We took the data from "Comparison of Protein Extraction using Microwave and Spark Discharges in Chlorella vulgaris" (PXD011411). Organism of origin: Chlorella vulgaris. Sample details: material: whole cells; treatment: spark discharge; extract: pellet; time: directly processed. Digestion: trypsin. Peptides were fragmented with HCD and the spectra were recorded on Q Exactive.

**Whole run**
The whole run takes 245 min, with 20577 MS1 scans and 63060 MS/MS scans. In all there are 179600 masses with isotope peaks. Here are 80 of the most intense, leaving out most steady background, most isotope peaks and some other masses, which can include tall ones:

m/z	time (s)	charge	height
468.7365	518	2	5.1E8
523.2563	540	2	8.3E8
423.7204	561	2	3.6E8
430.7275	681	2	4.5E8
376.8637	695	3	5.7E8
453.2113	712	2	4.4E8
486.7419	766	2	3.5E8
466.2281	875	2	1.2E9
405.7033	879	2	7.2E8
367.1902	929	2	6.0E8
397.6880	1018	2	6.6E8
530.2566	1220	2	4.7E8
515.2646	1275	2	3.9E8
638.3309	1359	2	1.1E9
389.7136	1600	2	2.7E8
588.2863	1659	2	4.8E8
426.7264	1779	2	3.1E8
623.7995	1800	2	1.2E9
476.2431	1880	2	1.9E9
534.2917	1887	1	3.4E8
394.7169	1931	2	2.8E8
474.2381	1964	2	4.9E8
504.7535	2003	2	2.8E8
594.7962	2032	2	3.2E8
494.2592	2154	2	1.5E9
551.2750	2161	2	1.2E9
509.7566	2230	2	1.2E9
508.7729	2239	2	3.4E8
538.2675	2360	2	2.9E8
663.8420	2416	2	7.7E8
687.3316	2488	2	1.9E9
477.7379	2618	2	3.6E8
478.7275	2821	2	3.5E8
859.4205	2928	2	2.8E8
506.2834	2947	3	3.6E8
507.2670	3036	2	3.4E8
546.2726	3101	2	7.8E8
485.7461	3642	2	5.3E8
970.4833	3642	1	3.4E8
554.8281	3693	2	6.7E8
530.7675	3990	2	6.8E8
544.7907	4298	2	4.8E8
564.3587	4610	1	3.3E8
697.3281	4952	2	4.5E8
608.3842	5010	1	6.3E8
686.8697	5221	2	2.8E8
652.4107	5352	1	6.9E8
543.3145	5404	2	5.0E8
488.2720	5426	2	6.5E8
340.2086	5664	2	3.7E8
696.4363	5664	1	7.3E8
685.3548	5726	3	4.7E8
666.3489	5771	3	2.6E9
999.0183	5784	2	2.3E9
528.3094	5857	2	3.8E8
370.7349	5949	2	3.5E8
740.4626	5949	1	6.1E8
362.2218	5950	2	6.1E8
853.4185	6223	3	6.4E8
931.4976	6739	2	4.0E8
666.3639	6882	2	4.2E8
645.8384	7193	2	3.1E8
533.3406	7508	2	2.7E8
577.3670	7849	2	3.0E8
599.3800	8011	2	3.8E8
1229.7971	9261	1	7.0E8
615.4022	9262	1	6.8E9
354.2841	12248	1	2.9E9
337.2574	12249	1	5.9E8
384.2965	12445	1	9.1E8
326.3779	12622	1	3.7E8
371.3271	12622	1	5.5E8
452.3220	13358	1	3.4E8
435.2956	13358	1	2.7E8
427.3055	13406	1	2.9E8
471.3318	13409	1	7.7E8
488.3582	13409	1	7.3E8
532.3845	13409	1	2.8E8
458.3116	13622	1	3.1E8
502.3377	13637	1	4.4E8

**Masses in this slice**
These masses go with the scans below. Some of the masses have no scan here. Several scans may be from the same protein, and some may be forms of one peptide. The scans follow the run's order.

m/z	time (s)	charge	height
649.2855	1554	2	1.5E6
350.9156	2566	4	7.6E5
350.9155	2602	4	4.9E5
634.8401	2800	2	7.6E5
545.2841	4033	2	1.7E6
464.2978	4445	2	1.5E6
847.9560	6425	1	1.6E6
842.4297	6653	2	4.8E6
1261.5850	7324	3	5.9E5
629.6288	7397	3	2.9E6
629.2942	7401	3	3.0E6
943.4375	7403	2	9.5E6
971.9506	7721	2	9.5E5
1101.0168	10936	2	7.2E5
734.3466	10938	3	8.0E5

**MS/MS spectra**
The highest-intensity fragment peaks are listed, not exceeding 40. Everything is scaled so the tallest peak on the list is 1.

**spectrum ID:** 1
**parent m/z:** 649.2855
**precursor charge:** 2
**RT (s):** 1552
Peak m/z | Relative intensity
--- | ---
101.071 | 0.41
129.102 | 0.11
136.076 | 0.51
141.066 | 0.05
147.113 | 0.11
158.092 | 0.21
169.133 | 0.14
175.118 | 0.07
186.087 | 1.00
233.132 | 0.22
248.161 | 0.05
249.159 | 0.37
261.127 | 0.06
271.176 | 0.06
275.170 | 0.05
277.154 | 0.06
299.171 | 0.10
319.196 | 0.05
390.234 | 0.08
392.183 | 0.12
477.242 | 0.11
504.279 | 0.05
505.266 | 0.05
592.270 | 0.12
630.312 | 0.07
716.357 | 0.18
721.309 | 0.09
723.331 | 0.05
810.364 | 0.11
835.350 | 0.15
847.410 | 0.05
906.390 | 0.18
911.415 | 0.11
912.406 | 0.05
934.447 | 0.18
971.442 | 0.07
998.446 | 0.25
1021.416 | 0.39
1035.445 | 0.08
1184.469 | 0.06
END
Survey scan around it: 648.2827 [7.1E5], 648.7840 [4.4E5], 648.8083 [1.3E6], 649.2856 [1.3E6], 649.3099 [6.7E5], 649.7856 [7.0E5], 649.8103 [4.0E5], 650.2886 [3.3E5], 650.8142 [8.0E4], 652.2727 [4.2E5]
Top hit: LYDANEDTNSR, probability 99%
Assignments: 136.076: imm(Y), 158.092: y1-NH3, 175.118: y1, 249.159: a2, 277.154: b2, 392.183: b3, 477.242: y4, 592.270: y5, 721.309: y6, 835.350: y7, 906.390: y8, 1021.416: y9, 1184.469: y10
Another precursor seems to contribute: M[Oxidation]LGDM[Oxidation]PDTQGAK [z=2] - 147.113: y1, 261.127: b2, 275.170: y3, 504.279: y5, 716.357: y7, 1035.445: y10

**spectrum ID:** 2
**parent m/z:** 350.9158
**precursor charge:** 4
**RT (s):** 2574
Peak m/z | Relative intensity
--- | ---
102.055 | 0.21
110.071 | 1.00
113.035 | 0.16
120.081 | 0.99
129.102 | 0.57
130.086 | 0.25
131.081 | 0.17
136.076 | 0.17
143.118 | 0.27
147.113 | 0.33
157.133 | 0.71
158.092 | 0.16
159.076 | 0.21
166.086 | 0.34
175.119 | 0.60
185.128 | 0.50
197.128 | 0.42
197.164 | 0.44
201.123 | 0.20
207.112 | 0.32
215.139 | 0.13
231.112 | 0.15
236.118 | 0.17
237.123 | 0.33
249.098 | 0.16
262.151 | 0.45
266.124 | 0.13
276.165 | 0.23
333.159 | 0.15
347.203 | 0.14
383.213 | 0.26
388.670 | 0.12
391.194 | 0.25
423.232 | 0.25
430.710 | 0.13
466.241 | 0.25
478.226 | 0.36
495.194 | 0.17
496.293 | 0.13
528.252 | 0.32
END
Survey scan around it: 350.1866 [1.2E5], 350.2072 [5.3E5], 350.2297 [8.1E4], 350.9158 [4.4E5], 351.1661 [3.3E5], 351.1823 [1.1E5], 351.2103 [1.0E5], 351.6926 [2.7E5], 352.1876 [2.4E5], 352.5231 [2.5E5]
Top hit: HQNDLQHHSER, probability 99%
Assignments: 102.055: imm(E), 110.071: imm(H), 158.092: y1-NH3, 175.119: y1, 249.098: b2-NH3, 266.124: b2, 333.159: y5++, 391.194: y3, 495.194: b4, 528.252: y4

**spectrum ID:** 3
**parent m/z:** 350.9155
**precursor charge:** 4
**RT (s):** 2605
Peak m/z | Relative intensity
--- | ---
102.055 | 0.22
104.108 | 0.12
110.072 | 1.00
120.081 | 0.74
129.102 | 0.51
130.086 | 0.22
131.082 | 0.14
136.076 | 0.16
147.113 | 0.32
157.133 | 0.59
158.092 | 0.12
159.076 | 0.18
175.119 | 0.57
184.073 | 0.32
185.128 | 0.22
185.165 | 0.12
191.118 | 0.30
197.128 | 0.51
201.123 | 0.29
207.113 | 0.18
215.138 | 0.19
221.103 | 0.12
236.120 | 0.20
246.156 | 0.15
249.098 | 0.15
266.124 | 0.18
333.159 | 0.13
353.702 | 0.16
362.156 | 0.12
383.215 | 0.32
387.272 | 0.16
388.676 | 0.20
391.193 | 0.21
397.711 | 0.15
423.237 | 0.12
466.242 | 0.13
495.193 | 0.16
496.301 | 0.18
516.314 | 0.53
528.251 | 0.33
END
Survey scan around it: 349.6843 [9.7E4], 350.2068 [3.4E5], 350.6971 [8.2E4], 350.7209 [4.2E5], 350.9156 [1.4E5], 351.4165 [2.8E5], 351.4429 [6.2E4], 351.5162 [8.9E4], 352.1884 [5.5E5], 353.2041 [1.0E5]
The same precursor as scan 2. The peaks in common include that scan's b2, b4, y1, y3, y4 and y5++.
Top hit: HQNDLQHHSER, probability 99%
Assignments: 102.055: imm(E), 110.072: imm(H), 158.092: y1-NH3, 175.119: y1, 249.098: b2-NH3, 266.124: b2, 333.159: y5++, 362.156: b3-H2O, 388.676: y6-NH3++, 391.193: y3, 495.193: b4, 528.251: y4

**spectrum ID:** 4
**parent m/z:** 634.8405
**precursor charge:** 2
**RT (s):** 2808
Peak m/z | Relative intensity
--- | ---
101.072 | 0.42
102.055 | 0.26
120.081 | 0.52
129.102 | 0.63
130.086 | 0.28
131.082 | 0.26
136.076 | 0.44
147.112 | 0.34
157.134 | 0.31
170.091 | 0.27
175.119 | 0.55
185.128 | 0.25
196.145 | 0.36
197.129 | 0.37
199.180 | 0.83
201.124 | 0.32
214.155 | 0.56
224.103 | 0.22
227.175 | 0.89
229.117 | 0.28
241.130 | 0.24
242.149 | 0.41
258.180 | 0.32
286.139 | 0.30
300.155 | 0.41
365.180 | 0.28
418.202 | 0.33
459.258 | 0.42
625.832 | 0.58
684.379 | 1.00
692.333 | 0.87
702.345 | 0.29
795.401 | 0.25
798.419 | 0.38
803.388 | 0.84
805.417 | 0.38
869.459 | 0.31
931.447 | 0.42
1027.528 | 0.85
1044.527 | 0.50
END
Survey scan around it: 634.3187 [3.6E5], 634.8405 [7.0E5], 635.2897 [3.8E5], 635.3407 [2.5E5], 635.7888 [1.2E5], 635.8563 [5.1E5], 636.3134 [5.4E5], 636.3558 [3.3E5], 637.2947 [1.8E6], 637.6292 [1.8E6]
Top hit: QLGTANPLNNAR, probability 90%
Assignments: 101.072: a1, 175.119: y1, 214.155: a2, 242.149: b2, 625.832: parent-H2O++, 684.379: y6, 798.419: y7, 869.459: y8, 1027.528: y10

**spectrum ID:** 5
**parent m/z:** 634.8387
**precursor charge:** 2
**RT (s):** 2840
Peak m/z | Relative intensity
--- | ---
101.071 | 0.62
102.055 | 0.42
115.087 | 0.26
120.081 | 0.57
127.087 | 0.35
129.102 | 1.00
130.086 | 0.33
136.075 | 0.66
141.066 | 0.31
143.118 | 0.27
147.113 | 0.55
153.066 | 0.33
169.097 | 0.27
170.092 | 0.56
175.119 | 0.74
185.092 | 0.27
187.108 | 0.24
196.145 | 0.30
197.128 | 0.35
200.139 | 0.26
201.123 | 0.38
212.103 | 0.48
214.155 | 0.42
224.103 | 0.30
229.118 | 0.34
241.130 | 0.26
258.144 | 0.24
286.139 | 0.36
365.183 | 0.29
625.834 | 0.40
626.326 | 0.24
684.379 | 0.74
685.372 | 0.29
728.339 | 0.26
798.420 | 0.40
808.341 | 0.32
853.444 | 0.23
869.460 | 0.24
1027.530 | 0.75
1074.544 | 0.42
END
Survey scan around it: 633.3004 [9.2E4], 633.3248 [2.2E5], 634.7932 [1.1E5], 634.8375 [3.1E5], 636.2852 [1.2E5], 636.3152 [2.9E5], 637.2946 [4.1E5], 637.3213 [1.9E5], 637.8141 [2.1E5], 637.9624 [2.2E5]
The same precursor as scan 4. The peaks in common include scan 4's y1, y6, y7, y8 and y10.
Top hit: QLGTANPLNNAR, probability 90%
Assignments: 101.071: a1, 175.119: y1, 214.155: a2, 625.834: parent-H2O++, 626.326: parent-NH3++, 684.379: y6, 798.420: y7, 869.460: y8, 1027.530: y10

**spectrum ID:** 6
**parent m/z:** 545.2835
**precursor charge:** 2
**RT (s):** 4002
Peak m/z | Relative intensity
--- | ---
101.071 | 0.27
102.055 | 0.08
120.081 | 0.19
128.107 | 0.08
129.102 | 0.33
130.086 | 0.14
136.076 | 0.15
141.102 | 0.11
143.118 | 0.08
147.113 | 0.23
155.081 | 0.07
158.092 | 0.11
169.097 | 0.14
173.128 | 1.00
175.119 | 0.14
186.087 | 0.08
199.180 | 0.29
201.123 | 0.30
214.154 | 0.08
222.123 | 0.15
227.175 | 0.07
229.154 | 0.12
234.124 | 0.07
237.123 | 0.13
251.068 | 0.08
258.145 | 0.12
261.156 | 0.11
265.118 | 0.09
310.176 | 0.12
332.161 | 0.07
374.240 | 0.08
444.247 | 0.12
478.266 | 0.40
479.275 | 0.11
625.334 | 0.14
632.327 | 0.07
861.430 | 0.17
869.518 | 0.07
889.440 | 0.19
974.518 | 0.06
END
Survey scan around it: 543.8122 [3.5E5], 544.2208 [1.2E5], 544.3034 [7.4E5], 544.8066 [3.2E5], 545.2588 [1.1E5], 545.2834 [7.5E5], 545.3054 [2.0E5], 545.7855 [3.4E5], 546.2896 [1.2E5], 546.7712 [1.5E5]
Top hit: TVTYFPAYK, probability 99%
Assignments: 120.081: imm(F), 129.102: y1-H2O, 130.086: y1-NH3, 136.076: imm(Y), 141.102: int(PA-CO), 147.113: y1, 169.097: int(PA), 173.128: a2, 201.123: b2, 237.123: int(TY-CO), 265.118: int(TY), 310.176: y2, 332.161: int(PAY), 478.266: y4, 625.334: y5, 889.440: y7

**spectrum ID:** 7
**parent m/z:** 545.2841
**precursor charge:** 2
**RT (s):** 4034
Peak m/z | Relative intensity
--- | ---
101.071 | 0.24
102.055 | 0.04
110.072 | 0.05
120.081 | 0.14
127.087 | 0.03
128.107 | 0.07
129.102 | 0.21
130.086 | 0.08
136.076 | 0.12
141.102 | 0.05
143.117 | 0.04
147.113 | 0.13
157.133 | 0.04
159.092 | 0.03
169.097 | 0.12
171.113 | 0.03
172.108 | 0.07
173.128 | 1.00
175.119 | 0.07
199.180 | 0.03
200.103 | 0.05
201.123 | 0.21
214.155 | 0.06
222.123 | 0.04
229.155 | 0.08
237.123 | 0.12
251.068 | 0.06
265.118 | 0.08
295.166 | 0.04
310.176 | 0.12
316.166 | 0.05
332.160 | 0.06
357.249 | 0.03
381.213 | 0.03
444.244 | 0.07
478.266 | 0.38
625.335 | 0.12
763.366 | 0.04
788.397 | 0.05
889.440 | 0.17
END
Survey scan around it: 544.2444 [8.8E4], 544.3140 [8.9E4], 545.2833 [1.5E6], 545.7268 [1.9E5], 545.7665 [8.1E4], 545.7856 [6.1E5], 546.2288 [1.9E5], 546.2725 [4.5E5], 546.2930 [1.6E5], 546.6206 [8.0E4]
The same precursor as scan 6. The peaks in common include that scan's b2, y1, y2, y4, y5 and y7.
Top hit: TVTYFPAYK, probability 99%
Assignments: 120.081: imm(F), 129.102: y1-H2O, 130.086: y1-NH3, 136.076: imm(Y), 141.102: int(PA-CO), 147.113: y1, 169.097: int(PA), 173.128: a2, 201.123: b2, 237.123: int(TY-CO), 265.118: int(TY), 310.176: y2, 316.166: int(FPA), 332.160: int(PAY), 381.213: y3, 478.266: y4, 625.335: y5, 788.397: y6, 889.440: y7

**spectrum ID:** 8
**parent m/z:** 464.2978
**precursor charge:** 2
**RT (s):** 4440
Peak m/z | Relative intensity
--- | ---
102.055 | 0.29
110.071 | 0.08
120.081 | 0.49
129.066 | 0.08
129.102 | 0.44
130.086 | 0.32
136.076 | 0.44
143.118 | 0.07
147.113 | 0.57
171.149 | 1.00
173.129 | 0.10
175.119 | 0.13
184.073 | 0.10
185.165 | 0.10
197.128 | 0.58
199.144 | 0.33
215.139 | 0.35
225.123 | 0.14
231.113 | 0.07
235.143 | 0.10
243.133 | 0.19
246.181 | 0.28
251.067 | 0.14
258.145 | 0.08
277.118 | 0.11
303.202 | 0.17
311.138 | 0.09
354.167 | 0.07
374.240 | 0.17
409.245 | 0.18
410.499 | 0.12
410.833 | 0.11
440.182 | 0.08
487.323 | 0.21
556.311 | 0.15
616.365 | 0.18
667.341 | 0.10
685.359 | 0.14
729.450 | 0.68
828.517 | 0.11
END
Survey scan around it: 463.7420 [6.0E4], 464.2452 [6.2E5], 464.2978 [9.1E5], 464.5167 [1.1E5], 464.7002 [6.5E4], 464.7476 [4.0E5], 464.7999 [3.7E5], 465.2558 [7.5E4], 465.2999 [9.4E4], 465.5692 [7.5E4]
Top hit: VVLELAGVK, probability 99%
Assignments: 102.055: imm(E), 129.066: int(AG), 129.102: y1-H2O, 130.086: y1-NH3, 147.113: y1, 171.149: a2, 199.144: b2, 215.139: int(LE-CO), 225.123: int(LE-H2O), 243.133: int(LE), 246.181: y2, 303.202: y3, 374.240: y4, 487.323: y5, 616.365: y6, 729.450: y7, 828.517: y8

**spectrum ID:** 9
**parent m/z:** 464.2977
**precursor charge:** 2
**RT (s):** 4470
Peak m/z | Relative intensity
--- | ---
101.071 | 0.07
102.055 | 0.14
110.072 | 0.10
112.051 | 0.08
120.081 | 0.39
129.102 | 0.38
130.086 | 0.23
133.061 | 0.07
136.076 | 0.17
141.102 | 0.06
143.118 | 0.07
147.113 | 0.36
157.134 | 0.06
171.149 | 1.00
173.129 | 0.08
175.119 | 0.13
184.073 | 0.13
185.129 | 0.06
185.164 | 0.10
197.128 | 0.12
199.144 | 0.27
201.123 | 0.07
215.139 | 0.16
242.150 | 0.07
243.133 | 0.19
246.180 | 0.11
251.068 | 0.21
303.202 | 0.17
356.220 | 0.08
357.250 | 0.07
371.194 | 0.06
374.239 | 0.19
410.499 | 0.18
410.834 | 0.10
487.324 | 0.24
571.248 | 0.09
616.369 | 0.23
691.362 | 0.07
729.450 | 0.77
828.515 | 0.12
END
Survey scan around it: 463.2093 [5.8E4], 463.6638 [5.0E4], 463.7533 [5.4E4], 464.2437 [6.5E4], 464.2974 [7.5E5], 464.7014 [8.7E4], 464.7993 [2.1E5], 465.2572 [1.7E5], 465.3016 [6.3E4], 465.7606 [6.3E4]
Same precursor as scan 8. The peaks in common include scan 8's y1, y2, y3, y4, y5, y6, y7 and y8.
Top hit: VVLELAGVK, probability 99%
Assignments: 102.055: imm(E), 129.102: y1-H2O, 130.086: y1-NH3, 147.113: y1, 157.134: int(LA-CO), 171.149: a2, 185.129: int(LA), 199.144: b2, 215.139: int(LE-CO), 242.150: int(LAG), 243.133: int(LE), 246.180: y2, 303.202: y3, 356.220: y7-H2O++, 371.194: int(ELAG), 374.239: y4, 487.324: y5, 616.369: y6, 729.450: y7, 828.515: y8

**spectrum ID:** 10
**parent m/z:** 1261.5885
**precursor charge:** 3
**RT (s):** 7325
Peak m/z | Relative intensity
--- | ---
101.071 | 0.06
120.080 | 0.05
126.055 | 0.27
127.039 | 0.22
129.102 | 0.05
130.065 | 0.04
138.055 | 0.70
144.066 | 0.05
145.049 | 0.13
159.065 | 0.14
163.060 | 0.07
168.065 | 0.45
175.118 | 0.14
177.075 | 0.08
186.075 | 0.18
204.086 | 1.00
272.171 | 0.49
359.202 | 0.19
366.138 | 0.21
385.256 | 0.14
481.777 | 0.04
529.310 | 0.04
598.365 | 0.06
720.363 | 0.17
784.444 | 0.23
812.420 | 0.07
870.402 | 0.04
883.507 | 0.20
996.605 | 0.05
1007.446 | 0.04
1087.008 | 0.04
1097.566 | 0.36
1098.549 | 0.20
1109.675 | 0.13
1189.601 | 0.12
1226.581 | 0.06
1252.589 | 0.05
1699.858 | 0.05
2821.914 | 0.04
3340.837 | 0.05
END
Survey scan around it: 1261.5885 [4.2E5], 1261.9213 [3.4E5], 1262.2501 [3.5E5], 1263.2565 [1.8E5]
Top hit: ANWGTLNDEVEAQLGSGVAAQGEEEEPSTGPEAVSPR as its M+1 isotope, probability 55%
Assignments: 101.071: imm(Q), 175.118: y1, 272.171: y2, 359.202: y3, 529.310: y5, 812.420: y8, 1097.566: y11, 1226.581: y12

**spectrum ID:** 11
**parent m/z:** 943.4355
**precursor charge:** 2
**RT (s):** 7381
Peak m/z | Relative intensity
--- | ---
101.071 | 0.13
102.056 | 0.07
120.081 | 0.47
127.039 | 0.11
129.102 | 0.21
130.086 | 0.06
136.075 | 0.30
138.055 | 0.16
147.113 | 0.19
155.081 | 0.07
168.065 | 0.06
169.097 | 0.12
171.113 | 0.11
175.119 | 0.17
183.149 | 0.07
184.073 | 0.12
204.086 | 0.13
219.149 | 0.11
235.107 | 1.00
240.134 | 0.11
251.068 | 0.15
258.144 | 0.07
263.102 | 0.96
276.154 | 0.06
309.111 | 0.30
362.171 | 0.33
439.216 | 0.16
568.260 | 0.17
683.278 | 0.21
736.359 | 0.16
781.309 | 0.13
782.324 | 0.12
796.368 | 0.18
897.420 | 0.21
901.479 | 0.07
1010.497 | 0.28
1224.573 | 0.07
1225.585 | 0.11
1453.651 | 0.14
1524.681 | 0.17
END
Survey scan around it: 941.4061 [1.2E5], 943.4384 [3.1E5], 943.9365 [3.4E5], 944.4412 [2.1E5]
Top hit: DFVANDDVLTLDEYEK, probability 99%
Assignments: 102.056: imm(E), 120.081: imm(F), 129.102: y1-H2O, 130.086: y1-NH3, 136.075: imm(Y), 147.113: y1, 171.113: int(VA), 235.107: a2, 258.144: y2-H2O, 263.102: b2, 276.154: y2, 362.171: b3, 439.216: y3, 568.260: y4, 683.278: y5, 796.368: y6, 897.420: y7, 1010.497: y8, 1453.651: y12, 1524.681: y13

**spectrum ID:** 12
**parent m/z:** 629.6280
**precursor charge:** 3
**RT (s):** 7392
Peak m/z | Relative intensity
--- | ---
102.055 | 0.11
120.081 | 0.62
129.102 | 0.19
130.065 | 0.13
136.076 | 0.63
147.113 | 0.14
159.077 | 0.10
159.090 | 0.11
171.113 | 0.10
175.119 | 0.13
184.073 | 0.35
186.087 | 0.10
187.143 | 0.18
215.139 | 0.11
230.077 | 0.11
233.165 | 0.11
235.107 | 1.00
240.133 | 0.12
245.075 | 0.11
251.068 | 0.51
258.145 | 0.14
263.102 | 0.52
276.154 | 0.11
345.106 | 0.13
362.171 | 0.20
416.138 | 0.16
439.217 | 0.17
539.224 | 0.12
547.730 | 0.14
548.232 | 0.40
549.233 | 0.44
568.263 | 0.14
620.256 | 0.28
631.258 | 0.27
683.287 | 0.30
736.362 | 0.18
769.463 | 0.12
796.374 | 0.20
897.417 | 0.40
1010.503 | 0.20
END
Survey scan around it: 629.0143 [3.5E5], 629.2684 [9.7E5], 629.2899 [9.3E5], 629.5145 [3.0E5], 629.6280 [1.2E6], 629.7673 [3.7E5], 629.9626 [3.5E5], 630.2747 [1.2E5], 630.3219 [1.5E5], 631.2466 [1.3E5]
Top hit: DFVANDDVLTLDEYEK as its M+1 isotope, probability 98%
Assignments: 102.055: imm(E), 120.081: imm(F), 129.102: y1-H2O, 136.076: imm(Y), 147.113: y1, 171.113: int(VA), 186.087: int(AN), 187.143: int(LT-CO), 215.139: int(LT), 230.077: int(ND), 235.107: a2, 245.075: int(DE), 258.145: y2-H2O, 263.102: b2, 276.154: y2, 345.106: int(NDD), 362.171: b3, 416.138: int(ANDD), 439.217: y3, 568.263: y4, 683.287: y5, 796.374: y6, 897.417: y7, 1010.503: y8

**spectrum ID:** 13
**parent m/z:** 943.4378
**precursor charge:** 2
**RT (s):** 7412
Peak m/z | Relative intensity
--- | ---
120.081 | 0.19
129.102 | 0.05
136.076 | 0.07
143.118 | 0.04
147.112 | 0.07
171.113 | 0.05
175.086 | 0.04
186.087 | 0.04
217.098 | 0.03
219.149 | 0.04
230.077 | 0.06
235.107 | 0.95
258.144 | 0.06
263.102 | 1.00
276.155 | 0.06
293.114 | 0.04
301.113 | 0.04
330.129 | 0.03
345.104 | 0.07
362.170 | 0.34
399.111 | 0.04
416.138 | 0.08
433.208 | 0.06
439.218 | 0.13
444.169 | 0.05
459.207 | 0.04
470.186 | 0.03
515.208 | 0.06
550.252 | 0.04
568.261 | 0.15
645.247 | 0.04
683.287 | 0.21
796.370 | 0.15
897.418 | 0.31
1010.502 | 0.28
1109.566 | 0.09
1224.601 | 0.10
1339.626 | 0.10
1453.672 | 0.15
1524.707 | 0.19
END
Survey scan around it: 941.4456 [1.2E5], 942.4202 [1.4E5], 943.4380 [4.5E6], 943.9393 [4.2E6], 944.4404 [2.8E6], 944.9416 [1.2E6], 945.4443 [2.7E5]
The same precursor as scan 11. Shared peaks include scan 11's y3, y4, y5, y6, y7, y8, y12 and y13.
Top hit: DFVANDDVLTLDEYEK, probability 99%
Assignments: 120.081: imm(F), 129.102: y1-H2O, 136.076: imm(Y), 143.118: int(VA-CO), 147.112: y1, 171.113: int(VA), 186.087: int(AN), 230.077: int(ND), 235.107: a2, 258.144: y2-H2O, 263.102: b2, 276.155: y2, 293.114: int(EY), 301.113: int(AND), 330.129: int(DDV), 345.104: int(NDD), 362.170: b3, 416.138: int(ANDD), 433.208: b4, 439.218: y3, 444.169: int(NDDV), 459.207: int(TLDE), 550.252: y4-H2O, 568.261: y4, 645.247: b6-NH3, 683.287: y5, 796.370: y6, 897.418: y7, 1010.502: y8, 1109.566: y9, 1224.601: y10, 1339.626: y11, 1453.672: y12, 1524.707: y13

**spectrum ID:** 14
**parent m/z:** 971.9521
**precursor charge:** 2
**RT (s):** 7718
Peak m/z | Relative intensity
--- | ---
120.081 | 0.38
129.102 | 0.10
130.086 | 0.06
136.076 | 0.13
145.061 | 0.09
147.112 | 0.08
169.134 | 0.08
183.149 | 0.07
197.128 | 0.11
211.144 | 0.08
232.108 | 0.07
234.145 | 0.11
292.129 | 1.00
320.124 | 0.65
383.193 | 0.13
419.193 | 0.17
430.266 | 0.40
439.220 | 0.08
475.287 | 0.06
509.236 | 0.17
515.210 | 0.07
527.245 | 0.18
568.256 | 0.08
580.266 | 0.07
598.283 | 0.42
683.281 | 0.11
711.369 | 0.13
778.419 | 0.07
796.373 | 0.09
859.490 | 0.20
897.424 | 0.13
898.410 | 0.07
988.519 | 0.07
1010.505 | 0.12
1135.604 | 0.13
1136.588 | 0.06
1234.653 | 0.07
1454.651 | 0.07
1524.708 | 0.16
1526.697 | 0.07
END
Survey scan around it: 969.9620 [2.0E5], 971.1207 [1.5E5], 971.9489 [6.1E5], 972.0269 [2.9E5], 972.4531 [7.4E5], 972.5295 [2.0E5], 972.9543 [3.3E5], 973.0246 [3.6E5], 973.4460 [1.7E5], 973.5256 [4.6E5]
Relative to scan 13, this peptide measures about 57.03 Da heavier. Recurring here: scan 13's y1, y3, y4, y5, y6, y7, y8 and y13. Shifted by that mass: scan 13's b2 to 320.124, b3 to 419.193.
Top hit: [Carbamidomethyl]-DFVANDDVLTLDEYEK, probability 60% or D[Carbamidomethyl]FVANDDVLTLDEYEK, probability 10%
These differ only in where the modification sits.
Assignments (best match): 120.081: imm(F), 129.102: y1-H2O, 130.086: y1-NH3, 136.076: imm(Y), 145.061: a1, 147.112: y1, 292.129: a2, 320.124: b2, 419.193: b3, 439.220: y3, 568.256: y4, 683.281: y5, 796.373: y6, 897.424: y7, 1010.505: y8, 1524.708: y13

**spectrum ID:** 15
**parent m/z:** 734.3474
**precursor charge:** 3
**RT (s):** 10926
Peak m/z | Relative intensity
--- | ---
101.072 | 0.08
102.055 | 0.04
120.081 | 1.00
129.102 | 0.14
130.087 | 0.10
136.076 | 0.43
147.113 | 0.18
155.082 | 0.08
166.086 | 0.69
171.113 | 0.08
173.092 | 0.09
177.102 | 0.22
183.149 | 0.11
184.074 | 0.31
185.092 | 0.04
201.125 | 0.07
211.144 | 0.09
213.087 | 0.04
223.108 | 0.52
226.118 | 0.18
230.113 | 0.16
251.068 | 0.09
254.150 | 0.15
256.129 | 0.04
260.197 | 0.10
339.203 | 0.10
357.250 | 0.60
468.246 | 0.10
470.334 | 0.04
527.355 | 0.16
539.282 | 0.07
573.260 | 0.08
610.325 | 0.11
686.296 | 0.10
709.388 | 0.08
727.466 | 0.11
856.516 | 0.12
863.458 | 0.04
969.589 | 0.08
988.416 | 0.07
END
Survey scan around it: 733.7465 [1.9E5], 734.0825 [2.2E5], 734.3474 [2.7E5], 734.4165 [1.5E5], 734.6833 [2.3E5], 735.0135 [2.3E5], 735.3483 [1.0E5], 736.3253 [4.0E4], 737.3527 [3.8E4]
Top hit: LGGDEDVTNSFETQVTTALGF, probability 85%
Assignments: 101.072: imm(Q), 102.055: imm(E), 120.081: imm(F), 166.086: y1, 171.113: b2, 223.108: y2, 686.296: b7, 988.416: b10

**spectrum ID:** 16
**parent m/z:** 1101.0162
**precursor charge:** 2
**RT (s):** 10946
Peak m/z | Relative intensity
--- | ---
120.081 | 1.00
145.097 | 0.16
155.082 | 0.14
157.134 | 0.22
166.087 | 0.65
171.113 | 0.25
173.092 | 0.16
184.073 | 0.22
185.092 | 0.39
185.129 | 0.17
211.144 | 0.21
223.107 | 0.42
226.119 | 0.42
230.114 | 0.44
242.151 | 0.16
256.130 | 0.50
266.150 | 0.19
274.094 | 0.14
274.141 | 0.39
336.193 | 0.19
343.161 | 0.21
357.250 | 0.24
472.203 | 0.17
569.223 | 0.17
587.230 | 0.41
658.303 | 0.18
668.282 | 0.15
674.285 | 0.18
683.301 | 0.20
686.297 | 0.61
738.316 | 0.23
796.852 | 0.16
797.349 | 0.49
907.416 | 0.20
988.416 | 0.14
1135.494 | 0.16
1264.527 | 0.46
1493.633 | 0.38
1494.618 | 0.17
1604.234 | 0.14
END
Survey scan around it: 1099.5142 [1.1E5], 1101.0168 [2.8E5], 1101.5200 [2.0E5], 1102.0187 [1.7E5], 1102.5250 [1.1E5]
Same neutral mass as scan 15, in a different charge state and at about the same time. Shared peaks include scan 15's b2, b7, b10, y1 and y2.
Top hit: LGGDEDVTNSFETQVTTALGF, probability 99%
Assignments: 120.081: imm(F), 145.097: int(TA-CO), 155.082: int(TA-H2O), 157.134: int(AL-CO), 166.087: y1, 171.113: b2, 173.092: int(TA), 185.129: int(AL), 223.107: y2, 230.114: int(TQ), 242.151: int(ALG), 256.130: int(TTA-H2O), 274.141: int(TTA), 336.193: y3, 343.161: b4, 472.203: b5, 569.223: b6-H2O, 587.230: b6, 658.303: a7, 668.282: b7-H2O, 686.297: b7, 988.416: b10, 1135.494: b11, 1264.527: b12, 1493.633: b14

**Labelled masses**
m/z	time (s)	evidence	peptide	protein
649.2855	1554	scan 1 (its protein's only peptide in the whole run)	LYDANEDTNSR	Vacuolar import/degradation Vid27 C-terminal domain-containing protein (A0A9D4TN75) (rests on one peptide)
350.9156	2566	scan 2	HQNDLQHHSER	Hyaluronan/mRNA-binding protein domain-containing protein (A0A9D4YTN6)
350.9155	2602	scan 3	HQNDLQHHSER	Hyaluronan/mRNA-binding protein domain-containing protein (A0A9D4YTN6)
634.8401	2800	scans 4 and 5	QLGTANPLNNAR	Small ribosomal subunit protein uS5c (A0A9D4YU90)
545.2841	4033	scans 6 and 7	TVTYFPAYK	Uncharacterized protein (A0A9D4TXW2)
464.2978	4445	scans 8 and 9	VVLELAGVK	Small ribosomal subunit protein uS5c (A0A9D4YU90)
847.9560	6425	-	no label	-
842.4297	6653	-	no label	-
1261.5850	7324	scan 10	ANWGTLNDEVEAQLGSGVAAQGEEEEPSTGPEAVSPR as its M+1 isotope (uncertain)	Hyaluronan/mRNA-binding protein domain-containing protein (A0A9D4YTN6), if the peptide is right
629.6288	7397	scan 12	DFVANDDVLTLDEYEK as its M+1 isotope	Hyaluronan/mRNA-binding protein domain-containing protein (A0A9D4YTN6)
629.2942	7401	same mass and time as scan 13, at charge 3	DFVANDDVLTLDEYEK	Hyaluronan/mRNA-binding protein domain-containing protein (A0A9D4YTN6)
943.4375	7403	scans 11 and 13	DFVANDDVLTLDEYEK	Hyaluronan/mRNA-binding protein domain-containing protein (A0A9D4YTN6)
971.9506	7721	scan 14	[Carbamidomethyl]-DFVANDDVLTLDEYEK (uncertain)	Hyaluronan/mRNA-binding protein domain-containing protein (A0A9D4YTN6), if the peptide is right
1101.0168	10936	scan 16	LGGDEDVTNSFETQVTTALGF	Uncharacterized protein (A0A9D4TXW2)
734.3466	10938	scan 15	LGGDEDVTNSFETQVTTALGF	Uncharacterized protein (A0A9D4TXW2)

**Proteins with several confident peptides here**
- Scans 2, 3, 11, 12 and 13: 2 peptides of Hyaluronan/mRNA-binding protein domain-containing protein (D9Q98_008941, A0A9D4YTN6). These scans cover residues 9-19 and 83-98 of its 108 residues. Scans 10 and 14 may belong here too.
- Scans 4, 5, 8 and 9: 2 peptides of Small ribosomal subunit protein uS5c (D9Q98_008602, A0A9D4YU90). These scans cover residues 178-186 and 192-203 of its 234 residues.
- Scans 6, 7, 15 and 16: 2 peptides of Uncharacterized protein (D9Q98_000265, A0A9D4TXW2). These scans cover residues 53-82 of its 541 residues.